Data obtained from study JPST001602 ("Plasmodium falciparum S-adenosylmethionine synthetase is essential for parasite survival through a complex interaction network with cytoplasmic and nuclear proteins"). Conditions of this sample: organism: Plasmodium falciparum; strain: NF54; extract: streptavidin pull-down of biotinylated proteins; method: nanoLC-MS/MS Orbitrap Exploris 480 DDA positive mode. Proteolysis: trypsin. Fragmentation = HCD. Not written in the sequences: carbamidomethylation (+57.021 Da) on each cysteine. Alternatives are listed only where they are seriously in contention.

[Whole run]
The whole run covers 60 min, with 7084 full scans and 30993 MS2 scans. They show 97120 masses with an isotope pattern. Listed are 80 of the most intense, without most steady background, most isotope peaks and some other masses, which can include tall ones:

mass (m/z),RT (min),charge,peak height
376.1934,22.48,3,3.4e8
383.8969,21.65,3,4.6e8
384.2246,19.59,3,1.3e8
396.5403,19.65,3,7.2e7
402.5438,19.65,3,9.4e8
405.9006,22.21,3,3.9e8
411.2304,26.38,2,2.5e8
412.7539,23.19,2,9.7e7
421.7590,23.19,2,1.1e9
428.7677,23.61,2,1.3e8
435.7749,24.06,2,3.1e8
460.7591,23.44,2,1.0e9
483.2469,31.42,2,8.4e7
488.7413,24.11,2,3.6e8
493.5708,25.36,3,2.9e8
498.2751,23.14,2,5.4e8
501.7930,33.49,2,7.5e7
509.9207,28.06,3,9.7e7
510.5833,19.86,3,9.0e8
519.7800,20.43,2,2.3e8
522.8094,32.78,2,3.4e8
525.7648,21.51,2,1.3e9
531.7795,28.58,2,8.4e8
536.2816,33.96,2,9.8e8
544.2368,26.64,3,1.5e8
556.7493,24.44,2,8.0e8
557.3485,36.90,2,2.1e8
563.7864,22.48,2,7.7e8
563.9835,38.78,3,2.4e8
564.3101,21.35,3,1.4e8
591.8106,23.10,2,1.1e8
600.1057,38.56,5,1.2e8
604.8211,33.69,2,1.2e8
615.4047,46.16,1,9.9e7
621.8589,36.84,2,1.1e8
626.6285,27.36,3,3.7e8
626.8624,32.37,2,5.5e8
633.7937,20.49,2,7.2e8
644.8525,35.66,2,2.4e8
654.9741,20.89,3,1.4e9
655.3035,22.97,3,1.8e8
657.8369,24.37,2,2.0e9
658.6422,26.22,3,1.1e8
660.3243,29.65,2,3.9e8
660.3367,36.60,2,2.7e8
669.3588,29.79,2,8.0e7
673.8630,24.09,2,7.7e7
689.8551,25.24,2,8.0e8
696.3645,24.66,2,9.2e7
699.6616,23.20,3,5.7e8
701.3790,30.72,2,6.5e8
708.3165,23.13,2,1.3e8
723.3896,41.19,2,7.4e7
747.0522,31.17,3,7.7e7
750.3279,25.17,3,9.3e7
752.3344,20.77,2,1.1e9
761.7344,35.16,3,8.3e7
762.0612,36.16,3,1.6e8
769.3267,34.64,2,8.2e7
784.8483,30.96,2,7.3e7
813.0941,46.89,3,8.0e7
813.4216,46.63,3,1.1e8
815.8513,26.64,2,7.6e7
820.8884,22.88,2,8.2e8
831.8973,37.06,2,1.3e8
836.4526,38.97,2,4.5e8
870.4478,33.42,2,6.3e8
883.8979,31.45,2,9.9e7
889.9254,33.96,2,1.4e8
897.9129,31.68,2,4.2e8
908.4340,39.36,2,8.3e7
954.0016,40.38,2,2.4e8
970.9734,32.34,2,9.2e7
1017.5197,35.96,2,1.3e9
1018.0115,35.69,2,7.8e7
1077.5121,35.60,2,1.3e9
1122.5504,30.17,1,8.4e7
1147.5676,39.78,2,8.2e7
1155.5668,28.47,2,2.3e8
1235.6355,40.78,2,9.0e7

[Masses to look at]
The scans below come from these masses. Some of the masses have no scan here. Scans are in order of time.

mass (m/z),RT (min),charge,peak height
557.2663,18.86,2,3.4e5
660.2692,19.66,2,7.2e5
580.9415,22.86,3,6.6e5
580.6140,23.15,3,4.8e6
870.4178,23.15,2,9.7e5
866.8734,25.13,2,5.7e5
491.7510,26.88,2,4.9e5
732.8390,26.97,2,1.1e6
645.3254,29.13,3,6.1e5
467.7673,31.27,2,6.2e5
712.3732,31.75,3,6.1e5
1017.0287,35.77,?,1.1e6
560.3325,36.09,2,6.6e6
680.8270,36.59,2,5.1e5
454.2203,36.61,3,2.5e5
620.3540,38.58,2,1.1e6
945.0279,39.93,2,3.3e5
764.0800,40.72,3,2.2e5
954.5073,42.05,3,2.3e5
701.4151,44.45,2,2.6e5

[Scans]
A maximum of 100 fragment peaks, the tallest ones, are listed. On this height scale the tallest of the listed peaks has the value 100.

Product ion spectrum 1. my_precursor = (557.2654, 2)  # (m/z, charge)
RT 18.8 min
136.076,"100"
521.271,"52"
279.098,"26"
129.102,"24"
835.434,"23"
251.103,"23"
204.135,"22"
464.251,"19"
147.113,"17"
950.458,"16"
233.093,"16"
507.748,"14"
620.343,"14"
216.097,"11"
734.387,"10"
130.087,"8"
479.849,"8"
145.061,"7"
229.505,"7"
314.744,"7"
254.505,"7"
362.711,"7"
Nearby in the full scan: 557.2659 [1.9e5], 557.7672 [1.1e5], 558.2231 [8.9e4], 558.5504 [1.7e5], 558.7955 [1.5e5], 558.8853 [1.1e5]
Match: YDTNVGPYGK
How sure: very strong, 99%
Peak assignments:
* 147.113 = y1
* 204.135 = y2
* 464.251 = y4
* 521.271 = y5
* 620.343 = y6
* 734.387 = y7
* 835.434 = y8
* 950.458 = y9
* 279.098 = b2
* 129.102 = y1-H2O
* 130.087 = y1-NH3
* 251.103 = a2
* 216.097 = internal-TN
* 136.076 = immonium Y

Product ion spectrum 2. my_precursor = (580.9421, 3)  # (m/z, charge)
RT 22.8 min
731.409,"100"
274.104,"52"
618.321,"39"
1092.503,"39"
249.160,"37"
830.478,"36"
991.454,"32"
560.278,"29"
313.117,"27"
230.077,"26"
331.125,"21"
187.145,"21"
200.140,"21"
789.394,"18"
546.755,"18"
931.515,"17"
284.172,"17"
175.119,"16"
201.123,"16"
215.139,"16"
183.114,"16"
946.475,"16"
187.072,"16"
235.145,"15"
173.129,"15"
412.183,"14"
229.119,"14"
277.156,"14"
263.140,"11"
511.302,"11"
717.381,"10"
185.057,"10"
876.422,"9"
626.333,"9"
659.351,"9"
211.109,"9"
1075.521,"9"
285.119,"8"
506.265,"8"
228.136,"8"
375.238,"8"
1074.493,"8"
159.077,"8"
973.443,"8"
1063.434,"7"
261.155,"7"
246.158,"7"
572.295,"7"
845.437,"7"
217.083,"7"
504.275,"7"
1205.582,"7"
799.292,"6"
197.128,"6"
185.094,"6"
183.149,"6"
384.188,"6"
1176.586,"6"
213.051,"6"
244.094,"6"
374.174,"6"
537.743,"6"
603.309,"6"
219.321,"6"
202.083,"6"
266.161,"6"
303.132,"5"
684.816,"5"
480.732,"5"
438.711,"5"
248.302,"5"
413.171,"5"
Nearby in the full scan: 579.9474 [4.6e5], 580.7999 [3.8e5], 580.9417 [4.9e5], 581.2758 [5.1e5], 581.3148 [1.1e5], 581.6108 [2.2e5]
Match: SGEVYLTN(deam)SYDNIHK
How sure: very strong, 99%
Peak assignments:
* 284.172 = y2
* 511.302 = y4
* 626.333 = y5
* 789.394 = y6
* 876.422 = y7
* 438.711 = y7^2+
* 991.454 = y8
* 1092.503 = y9
* 546.755 = y9^2+
* 1205.582 = y10
* 274.104 = b3
* 266.161 = y2-H2O
* 973.443 = y8-H2O
* 1074.493 = y9-H2O
* 537.743 = y9-H2O^2+

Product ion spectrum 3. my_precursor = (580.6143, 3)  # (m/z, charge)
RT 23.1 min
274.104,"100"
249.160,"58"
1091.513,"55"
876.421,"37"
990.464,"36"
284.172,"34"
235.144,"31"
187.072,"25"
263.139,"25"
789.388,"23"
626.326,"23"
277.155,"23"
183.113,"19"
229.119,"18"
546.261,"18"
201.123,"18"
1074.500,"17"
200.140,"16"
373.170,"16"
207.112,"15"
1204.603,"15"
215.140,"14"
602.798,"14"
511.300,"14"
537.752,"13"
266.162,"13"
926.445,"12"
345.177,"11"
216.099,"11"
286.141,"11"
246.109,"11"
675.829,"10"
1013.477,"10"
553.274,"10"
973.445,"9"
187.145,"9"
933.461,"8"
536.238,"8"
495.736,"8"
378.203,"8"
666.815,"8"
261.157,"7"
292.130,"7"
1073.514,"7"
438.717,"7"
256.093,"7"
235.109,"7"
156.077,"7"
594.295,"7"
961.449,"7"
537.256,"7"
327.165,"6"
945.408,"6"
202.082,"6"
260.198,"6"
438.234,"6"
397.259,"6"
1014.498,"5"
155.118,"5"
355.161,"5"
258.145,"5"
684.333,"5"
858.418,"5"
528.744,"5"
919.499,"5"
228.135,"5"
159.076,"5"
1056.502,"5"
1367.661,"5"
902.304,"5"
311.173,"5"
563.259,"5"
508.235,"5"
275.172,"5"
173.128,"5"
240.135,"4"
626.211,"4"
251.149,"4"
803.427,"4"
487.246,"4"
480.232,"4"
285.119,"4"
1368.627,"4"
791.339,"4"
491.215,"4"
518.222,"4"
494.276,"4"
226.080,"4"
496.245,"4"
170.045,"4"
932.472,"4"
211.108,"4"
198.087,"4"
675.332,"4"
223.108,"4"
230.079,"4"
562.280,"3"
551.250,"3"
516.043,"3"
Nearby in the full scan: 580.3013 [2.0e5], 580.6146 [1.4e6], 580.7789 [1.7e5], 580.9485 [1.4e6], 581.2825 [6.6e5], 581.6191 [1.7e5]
Relative to scan 2, this peptide measures about 0.98 Da lighter. Recurring here: scan 2's b3, y2, y4, y5, y6, y7 and y7^2+. Moved by the same mass, divided by the ion's charge: that scan's y8 to 990.464, y9 to 1091.513, y9^2+ to 546.261, y10 to 1204.603.
Match: SGEVYLTNSYDNIHK
How sure: very strong, 99%
Peak assignments:
* 284.172 = y2
* 397.259 = y3
* 511.300 = y4
* 626.326 = y5
* 789.388 = y6
* 876.421 = y7
* 438.717 = y7^2+
* 990.464 = y8
* 495.736 = y8^2+
* 1091.513 = y9
* 546.261 = y9^2+
* 1204.603 = y10
* 602.798 = y10^2+
* 1367.661 = y11
* 684.333 = y11^2+
* 274.104 = b3
* 373.170 = b4
* 536.238 = b5
* 266.162 = y2-H2O
* 494.276 = y4-NH3
* 858.418 = y7-H2O
* 973.445 = y8-NH3
* 537.256 = y9-H2O^2+
* 537.752 = y9-NH3^2+
* 594.295 = y10-NH3^2+
* 675.332 = y11-H2O^2+
* 256.093 = b3-H2O
* 355.161 = b4-H2O
* 518.222 = b5-H2O
* 246.109 = a3
* 345.177 = a4
* 159.076 = internal-GE-CO
* 187.072 = internal-GE
* 187.145 = internal-LT-CO
* 198.087 = internal-TN-H2O
* 200.140 = internal-NI-CO
* 201.123 = internal-EV-CO
* 202.082 = internal-NS
* 211.108 = internal-EV-H2O
* 215.140 = internal-LT
* 216.099 = internal-TN
* 228.135 = internal-NI
* 229.119 = internal-EV
* 230.079 = internal-DN
* 235.144 = internal-VY-CO
* 249.160 = internal-YL-CO
* 251.149 = internal-IH
* 263.139 = internal-VY
* 277.155 = internal-YL
* 286.141 = internal-GEV
* 378.203 = internal-YLT

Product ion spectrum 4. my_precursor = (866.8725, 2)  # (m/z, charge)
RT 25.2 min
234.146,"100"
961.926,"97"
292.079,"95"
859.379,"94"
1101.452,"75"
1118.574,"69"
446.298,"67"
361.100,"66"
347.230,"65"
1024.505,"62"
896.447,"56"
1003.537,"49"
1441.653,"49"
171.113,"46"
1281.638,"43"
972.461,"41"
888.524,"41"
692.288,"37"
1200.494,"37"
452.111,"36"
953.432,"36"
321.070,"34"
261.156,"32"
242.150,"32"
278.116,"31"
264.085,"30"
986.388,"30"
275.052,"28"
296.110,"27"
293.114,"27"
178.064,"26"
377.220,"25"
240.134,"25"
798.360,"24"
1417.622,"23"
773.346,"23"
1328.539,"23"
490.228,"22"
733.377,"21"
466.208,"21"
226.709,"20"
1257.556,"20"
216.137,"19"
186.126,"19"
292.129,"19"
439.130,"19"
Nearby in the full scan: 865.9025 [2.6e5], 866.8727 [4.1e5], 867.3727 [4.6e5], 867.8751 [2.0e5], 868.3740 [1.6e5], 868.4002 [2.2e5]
Match: MCCYDDNTNIVLSK
How sure: very strong, 99%
Peak assignments:
* 234.146 = y2
* 347.230 = y3
* 446.298 = y4
* 888.524 = y8
* 1003.537 = y9
* 1118.574 = y10
* 1281.638 = y11
* 292.079 = b2
* 452.111 = b3
* 216.137 = y2-H2O
* 264.085 = a2
* 439.130 = internal-CYD

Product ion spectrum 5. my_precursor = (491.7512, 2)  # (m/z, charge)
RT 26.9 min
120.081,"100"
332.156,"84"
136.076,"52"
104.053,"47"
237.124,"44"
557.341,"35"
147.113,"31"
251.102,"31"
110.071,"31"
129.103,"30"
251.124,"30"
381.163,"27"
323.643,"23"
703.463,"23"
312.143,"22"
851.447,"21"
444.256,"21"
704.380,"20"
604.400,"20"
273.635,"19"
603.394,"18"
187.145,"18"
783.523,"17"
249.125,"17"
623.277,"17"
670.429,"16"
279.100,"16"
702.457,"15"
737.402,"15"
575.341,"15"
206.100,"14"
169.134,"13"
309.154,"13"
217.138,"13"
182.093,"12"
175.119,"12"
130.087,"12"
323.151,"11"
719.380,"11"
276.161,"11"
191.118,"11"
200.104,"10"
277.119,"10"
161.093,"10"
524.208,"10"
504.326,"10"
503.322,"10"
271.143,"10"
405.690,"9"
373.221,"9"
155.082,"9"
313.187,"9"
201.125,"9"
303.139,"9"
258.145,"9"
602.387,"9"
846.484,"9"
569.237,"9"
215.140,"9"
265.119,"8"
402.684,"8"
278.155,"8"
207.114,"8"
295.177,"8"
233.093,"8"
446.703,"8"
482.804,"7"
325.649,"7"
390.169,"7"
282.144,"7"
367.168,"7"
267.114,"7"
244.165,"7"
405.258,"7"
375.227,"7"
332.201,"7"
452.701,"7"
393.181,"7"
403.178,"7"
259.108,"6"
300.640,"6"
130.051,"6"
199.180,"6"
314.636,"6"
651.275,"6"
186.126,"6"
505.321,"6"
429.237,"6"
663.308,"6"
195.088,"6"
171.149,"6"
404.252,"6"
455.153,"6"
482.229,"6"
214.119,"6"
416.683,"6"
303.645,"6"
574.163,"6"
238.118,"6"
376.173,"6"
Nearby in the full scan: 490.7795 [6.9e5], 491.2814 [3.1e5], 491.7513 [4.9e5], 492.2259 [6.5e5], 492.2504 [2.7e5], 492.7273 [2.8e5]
Match: MFESLVEK
How sure: very strong, 98%
Peak assignments:
* 147.113 = y1
* 375.227 = y3
* 575.341 = y5
* 704.380 = y6
* 851.447 = y7
* 129.103 = y1-H2O
* 130.087 = y1-NH3
* 258.145 = y2-H2O
* 251.124 = a2
* 429.237 = internal-ESLV
* 104.053 = immonium M
* 120.081 = immonium F

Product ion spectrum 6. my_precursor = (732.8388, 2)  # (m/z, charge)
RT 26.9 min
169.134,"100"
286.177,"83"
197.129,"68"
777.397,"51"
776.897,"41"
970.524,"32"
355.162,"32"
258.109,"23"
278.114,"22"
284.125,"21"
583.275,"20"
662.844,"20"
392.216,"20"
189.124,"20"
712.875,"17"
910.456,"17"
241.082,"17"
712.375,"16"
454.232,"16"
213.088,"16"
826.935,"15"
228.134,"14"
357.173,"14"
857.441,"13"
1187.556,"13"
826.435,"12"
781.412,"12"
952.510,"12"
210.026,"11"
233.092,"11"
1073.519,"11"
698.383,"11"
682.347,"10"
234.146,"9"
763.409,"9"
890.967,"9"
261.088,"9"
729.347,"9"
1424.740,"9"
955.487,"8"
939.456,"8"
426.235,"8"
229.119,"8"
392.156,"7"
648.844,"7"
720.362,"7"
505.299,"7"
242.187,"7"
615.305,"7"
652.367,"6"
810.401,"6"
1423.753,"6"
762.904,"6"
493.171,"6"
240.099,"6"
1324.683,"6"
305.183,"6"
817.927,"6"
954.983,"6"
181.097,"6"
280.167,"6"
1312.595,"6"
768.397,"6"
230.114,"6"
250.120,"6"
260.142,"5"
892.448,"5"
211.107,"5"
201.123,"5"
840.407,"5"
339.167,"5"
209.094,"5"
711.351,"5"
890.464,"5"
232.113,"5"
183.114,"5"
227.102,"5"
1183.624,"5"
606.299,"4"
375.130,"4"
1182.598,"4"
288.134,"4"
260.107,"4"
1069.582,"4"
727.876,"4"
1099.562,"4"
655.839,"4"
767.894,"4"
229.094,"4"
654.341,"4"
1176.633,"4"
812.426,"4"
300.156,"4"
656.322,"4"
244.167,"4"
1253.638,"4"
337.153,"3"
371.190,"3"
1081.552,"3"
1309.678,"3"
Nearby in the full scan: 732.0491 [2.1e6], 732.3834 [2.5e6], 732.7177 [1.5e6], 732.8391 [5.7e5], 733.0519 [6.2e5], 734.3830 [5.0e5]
Match: YNNYEEFISASK
How sure: strong, 90%
Peak assignments:
* 234.146 = y2
* 305.183 = y3
* 392.216 = y4
* 505.299 = y5
* 652.367 = y6
* 781.412 = y7
* 910.456 = y8
* 1073.519 = y9
* 1187.556 = y10
* 278.114 = b2
* 392.156 = b3
* 763.409 = y7-H2O
* 892.448 = y8-H2O
* 260.107 = b2-H2O
* 261.088 = b2-NH3
* 375.130 = b3-NH3
* 250.120 = a2
Likely also present: LKDEENKIPDAAVEVQEPVA (3+, m/z 732.05): y2 189.124, b2 242.187, y3 286.177, b5 615.305, b6 729.347, b7 857.441, b8 970.524, b10 1182.598, b11 1253.638, b12 1324.683, b13 1423.753

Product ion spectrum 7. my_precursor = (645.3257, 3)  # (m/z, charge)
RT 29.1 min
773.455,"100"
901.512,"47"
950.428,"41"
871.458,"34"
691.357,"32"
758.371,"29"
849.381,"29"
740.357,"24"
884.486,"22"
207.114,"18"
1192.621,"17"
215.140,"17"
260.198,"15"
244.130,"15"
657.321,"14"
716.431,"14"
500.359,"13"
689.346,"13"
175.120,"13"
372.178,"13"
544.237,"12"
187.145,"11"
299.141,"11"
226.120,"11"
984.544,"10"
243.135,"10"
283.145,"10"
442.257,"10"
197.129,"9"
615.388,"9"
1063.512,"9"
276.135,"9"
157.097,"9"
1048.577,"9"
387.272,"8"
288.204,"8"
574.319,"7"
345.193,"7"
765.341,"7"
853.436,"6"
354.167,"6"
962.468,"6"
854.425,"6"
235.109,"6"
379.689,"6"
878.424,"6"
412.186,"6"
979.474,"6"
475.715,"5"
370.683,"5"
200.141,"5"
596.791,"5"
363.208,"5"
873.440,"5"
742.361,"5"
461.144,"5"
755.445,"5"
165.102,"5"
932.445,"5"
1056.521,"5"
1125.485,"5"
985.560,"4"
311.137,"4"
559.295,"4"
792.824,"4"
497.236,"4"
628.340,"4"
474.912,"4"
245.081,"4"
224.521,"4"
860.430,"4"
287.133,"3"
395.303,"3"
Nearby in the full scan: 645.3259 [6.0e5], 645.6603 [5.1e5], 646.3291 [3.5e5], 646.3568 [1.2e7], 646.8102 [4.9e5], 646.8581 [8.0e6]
Match: KDGNELTLLTCDNAEIK
How sure: very strong, 99%
Peak assignments:
* 260.198 = y2
* 574.319 = y5
* 689.346 = y6
* 849.381 = y7
* 950.428 = y8
* 475.715 = y8^2+
* 1063.512 = y9
* 244.130 = b2
* 544.237 = b5
* 657.321 = b6
* 758.371 = b7
* 379.689 = b7^2+
* 871.458 = b8
* 984.544 = b9
* 226.120 = b2-H2O
* 740.357 = b7-H2O
* 370.683 = b7-H2O^2+
* 853.436 = b8-H2O
* 854.425 = b8-NH3
* 461.144 = internal-CDNA

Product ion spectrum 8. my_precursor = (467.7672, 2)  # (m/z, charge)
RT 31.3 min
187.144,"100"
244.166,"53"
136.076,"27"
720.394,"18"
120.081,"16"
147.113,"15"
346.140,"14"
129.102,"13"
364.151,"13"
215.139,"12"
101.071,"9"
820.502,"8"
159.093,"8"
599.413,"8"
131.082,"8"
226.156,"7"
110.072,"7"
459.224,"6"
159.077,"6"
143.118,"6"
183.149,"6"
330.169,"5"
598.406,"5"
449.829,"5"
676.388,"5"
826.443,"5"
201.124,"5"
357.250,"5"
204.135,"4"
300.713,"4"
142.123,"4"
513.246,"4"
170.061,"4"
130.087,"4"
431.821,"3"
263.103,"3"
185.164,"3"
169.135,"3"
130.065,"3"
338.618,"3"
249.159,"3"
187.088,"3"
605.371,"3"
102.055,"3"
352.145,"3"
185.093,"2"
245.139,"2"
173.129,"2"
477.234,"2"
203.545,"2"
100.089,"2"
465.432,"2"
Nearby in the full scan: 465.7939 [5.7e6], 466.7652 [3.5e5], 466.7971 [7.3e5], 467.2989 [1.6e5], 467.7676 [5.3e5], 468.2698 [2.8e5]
Match: TLDFTIPK
How sure: very strong, 99%
Peak assignments:
* 147.113 = y1
* 244.166 = y2
* 357.250 = y3
* 605.371 = y5
* 720.394 = y6
* 215.139 = b2
* 330.169 = b3
* 477.234 = b4
* 129.102 = y1-H2O
* 130.087 = y1-NH3
* 226.156 = y2-H2O
* 459.224 = b4-H2O
* 187.144 = a2
* 263.103 = internal-DF
* 346.140 = internal-DFT-H2O
* 364.151 = internal-DFT
* 120.081 = immonium F

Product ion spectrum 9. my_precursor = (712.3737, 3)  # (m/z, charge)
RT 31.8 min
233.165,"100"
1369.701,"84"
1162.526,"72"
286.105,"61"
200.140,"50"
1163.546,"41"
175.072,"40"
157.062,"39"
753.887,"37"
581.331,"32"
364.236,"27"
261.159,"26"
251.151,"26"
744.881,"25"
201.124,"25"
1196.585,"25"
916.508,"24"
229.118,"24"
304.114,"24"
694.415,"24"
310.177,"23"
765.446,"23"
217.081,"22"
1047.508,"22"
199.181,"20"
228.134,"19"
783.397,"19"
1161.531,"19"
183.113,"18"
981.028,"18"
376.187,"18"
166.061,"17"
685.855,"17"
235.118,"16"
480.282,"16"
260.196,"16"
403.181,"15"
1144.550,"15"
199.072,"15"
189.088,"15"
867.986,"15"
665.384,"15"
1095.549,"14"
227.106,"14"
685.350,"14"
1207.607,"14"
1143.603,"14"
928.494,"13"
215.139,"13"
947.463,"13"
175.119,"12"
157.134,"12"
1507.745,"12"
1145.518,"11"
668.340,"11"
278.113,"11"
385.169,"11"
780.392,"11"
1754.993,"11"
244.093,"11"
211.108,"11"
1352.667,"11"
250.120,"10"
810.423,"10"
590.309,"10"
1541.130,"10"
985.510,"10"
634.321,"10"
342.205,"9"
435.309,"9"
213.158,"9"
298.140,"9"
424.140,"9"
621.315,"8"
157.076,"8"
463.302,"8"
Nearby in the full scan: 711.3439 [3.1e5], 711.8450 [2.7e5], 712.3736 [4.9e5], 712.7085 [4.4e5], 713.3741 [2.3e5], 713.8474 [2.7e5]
Match: SSEVIIHPETNYALTGLYK
How sure: very strong, 99%
Peak assignments:
* 310.177 = y2
* 480.282 = y4
* 581.331 = y5
* 694.415 = y6
* 765.446 = y7
* 1143.603 = y10
* 1369.701 = y12
* 685.350 = y12^2+
* 753.887 = y13^2+
* 810.423 = y14^2+
* 916.508 = y16^2+
* 981.028 = y17^2+
* 175.072 = b2
* 304.114 = b3
* 403.181 = b4
* 1207.607 = b11
* 744.881 = y13-H2O^2+
* 157.062 = b2-H2O
* 286.105 = b3-H2O
* 385.169 = b4-H2O
* 1352.667 = b12-H2O
* 342.205 = internal-EVI
* 364.236 = internal-IIH
* 463.302 = internal-VIIH
* 685.855 = y12^2+ iso1

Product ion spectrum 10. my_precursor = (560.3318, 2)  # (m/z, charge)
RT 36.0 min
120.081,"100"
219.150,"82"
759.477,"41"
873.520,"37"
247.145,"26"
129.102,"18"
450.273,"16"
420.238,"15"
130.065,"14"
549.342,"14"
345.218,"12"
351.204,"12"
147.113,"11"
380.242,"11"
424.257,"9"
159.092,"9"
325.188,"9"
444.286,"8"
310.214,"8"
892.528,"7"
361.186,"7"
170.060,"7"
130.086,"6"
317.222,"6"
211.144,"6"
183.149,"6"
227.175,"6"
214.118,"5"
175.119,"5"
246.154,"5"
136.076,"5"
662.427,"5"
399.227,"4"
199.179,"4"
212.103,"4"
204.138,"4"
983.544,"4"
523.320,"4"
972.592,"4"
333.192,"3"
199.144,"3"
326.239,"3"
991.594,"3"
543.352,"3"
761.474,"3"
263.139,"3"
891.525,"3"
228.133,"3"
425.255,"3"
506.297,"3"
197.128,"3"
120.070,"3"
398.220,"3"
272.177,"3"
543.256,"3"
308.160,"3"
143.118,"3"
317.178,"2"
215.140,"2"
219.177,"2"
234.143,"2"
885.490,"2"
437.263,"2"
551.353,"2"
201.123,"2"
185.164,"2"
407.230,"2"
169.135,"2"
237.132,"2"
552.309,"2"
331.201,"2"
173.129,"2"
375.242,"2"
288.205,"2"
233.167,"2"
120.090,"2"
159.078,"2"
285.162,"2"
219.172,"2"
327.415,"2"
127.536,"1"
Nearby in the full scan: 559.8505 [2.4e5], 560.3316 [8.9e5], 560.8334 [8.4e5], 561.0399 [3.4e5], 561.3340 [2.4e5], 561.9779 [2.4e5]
Match: FVNPIVVGFK
How sure: very strong, 99%
Peak assignments:
* 147.113 = y1
* 351.204 = y3
* 450.273 = y4
* 549.342 = y5
* 662.427 = y6
* 759.477 = y7
* 380.242 = y7^2+
* 873.520 = y8
* 437.263 = y8^2+
* 972.592 = y9
* 247.145 = b2
* 361.186 = b3
* 129.102 = y1-H2O
* 130.086 = y1-NH3
* 219.150 = a2
* 333.192 = a3
* 183.149 = internal-PI-CO
* 199.144 = internal-VV
* 211.144 = internal-PI
* 212.103 = internal-NP
* 214.118 = internal-VN
* 310.214 = internal-PIV
* 325.188 = internal-NPI
* 424.257 = internal-VNPI
* 120.081 = immonium F

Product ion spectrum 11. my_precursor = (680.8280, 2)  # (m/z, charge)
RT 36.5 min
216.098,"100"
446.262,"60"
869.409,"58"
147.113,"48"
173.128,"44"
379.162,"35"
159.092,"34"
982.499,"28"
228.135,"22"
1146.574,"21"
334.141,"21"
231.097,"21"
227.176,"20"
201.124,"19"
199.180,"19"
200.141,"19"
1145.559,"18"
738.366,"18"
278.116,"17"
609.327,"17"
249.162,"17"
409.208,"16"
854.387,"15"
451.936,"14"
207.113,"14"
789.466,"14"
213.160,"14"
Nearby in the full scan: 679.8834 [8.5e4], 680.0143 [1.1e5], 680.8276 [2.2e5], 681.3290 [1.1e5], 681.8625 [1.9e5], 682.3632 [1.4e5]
Match: TNYIMESLFDK
How sure: very strong, 99%
Peak assignments:
* 147.113 = y1
* 409.208 = y3
* 609.327 = y5
* 738.366 = y6
* 869.409 = y7
* 982.499 = y8
* 1145.559 = y9
* 216.098 = b2
* 379.162 = b3
* 173.128 = internal-SL-CO
* 201.124 = internal-SL
* 278.116 = internal-NY

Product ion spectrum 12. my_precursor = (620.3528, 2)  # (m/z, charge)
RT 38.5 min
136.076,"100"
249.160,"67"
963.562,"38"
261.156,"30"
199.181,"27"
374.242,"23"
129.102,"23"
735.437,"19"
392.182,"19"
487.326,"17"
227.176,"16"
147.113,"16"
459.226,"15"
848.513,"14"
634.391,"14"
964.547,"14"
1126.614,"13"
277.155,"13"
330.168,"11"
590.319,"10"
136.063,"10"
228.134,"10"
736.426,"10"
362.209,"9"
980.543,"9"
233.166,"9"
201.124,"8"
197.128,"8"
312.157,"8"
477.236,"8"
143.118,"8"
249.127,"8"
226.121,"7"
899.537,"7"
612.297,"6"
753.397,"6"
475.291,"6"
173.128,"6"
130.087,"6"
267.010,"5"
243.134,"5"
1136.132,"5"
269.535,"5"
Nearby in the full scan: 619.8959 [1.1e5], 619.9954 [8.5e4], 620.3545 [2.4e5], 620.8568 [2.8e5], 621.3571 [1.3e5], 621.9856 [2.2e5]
Match: IYDLTFILNK
How sure: very strong, 99%
Peak assignments:
* 147.113 = y1
* 261.156 = y2
* 374.242 = y3
* 487.326 = y4
* 634.391 = y5
* 735.437 = y6
* 963.562 = y8
* 1126.614 = y9
* 277.155 = b2
* 392.182 = b3
* 129.102 = y1-H2O
* 130.087 = y1-NH3
* 249.160 = a2
* 199.181 = internal-IL-CO
* 227.176 = internal-IL
* 228.134 = internal-LN
* 312.157 = internal-DLT-H2O
* 330.168 = internal-DLT
* 362.209 = internal-LTF
* 475.291 = internal-LTFI
* 477.236 = internal-DLTF
* 136.076 = immonium Y

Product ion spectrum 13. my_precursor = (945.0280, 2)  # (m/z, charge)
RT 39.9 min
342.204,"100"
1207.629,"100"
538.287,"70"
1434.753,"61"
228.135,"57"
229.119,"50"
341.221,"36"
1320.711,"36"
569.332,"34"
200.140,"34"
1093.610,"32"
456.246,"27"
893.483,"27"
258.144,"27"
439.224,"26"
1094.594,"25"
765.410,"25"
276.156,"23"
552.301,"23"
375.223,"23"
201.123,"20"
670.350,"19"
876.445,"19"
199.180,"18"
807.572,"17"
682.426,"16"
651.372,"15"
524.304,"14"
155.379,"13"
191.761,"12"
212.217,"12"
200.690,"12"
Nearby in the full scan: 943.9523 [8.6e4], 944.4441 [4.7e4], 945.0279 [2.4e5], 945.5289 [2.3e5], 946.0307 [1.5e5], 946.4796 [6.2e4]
Match: IDILNINSIQNIYVEK
How sure: very strong, 99%
Peak assignments:
* 276.156 = y2
* 375.223 = y3
* 538.287 = y4
* 651.372 = y5
* 765.410 = y6
* 893.483 = y7
* 1093.610 = y9
* 1207.629 = y10
* 1320.711 = y11
* 1434.753 = y12
* 229.119 = b2
* 342.204 = b3
* 569.332 = b5
* 682.426 = b6
* 258.144 = y2-H2O
* 876.445 = y7-NH3
* 552.301 = b5-NH3
* 201.123 = a2
* 200.140 = internal-LN-CO
* 228.135 = internal-LN
* 341.221 = internal-ILN
* 456.246 = internal-DILN

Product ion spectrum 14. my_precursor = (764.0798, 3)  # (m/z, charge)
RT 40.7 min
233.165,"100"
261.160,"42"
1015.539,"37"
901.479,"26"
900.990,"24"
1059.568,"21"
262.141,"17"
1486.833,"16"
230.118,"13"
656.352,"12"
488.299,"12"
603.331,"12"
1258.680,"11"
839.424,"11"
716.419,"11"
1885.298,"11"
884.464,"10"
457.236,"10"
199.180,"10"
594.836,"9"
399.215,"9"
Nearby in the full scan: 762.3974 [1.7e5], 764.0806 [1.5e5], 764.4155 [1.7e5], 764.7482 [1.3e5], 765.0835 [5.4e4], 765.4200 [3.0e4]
Match: FLTQSNIDIAKDEVIDLIDK
How sure: strong, 90%
Peak assignments:
* 262.141 = y2
* 488.299 = y4
* 603.331 = y5
* 716.419 = y6
* 1059.568 = y9
* 1258.680 = y11
* 900.990 = y16^2+
* 1015.539 = y18^2+
* 261.160 = b2
* 233.165 = a2

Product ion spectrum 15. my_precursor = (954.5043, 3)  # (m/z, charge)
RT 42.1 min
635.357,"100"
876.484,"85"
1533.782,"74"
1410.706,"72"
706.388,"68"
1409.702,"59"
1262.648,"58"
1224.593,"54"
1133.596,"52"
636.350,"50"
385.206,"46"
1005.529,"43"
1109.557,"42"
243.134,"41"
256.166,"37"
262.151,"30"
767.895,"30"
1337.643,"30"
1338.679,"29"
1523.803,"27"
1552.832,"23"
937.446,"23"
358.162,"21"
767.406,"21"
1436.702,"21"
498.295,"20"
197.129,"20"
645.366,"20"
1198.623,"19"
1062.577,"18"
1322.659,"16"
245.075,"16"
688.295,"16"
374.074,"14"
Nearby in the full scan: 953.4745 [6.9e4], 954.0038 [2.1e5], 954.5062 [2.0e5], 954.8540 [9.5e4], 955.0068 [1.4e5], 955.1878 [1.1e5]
Match: unidentified
A peptide near this m/z would explain some peaks: AALELFEQEGLAPYLSR (2+, m/z 954.00): b3 256.166, y2 262.151, b4 385.206, b5 498.295, y6 706.388, y10 1133.596, y12 1409.702

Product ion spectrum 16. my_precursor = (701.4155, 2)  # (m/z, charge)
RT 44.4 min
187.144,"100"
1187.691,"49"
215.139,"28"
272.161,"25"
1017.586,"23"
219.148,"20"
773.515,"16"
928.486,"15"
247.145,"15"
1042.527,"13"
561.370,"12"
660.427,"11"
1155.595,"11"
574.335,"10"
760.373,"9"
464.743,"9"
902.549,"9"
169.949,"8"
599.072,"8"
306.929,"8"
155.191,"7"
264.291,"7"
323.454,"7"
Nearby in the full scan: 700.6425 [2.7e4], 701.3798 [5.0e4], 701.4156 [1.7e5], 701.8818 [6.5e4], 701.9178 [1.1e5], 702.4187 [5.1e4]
Match: TLGLDELVSLTLK
How sure: very strong, 99%
Peak assignments:
* 660.427 = y6
* 773.515 = y7
* 902.549 = y8
* 1017.586 = y9
* 1187.691 = y11
* 215.139 = b2
* 272.161 = b3
* 187.144 = a2

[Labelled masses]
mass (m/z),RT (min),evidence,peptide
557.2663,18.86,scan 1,YDTNVGPYGK
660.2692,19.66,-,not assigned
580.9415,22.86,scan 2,SGEVYLTN(deam)SYDNIHK
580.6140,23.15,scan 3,SGEVYLTNSYDNIHK
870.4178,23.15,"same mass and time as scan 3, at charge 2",SGEVYLTNSYDNIHK
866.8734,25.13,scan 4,MCCYDDNTNIVLSK
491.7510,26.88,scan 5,MFESLVEK
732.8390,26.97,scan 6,YNNYEEFISASK
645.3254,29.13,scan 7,KDGNELTLLTCDNAEIK
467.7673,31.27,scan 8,TLDFTIPK
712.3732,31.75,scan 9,SSEVIIHPETNYALTGLYK
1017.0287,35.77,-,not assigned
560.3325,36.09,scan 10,FVNPIVVGFK
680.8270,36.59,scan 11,TNYIMESLFDK
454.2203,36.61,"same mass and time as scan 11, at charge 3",TNYIMESLFDK
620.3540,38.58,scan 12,IYDLTFILNK
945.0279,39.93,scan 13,IDILNINSIQNIYVEK
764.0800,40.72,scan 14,FLTQSNIDIAKDEVIDLIDK
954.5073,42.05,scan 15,not assigned
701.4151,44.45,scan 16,TLGLDELVSLTLK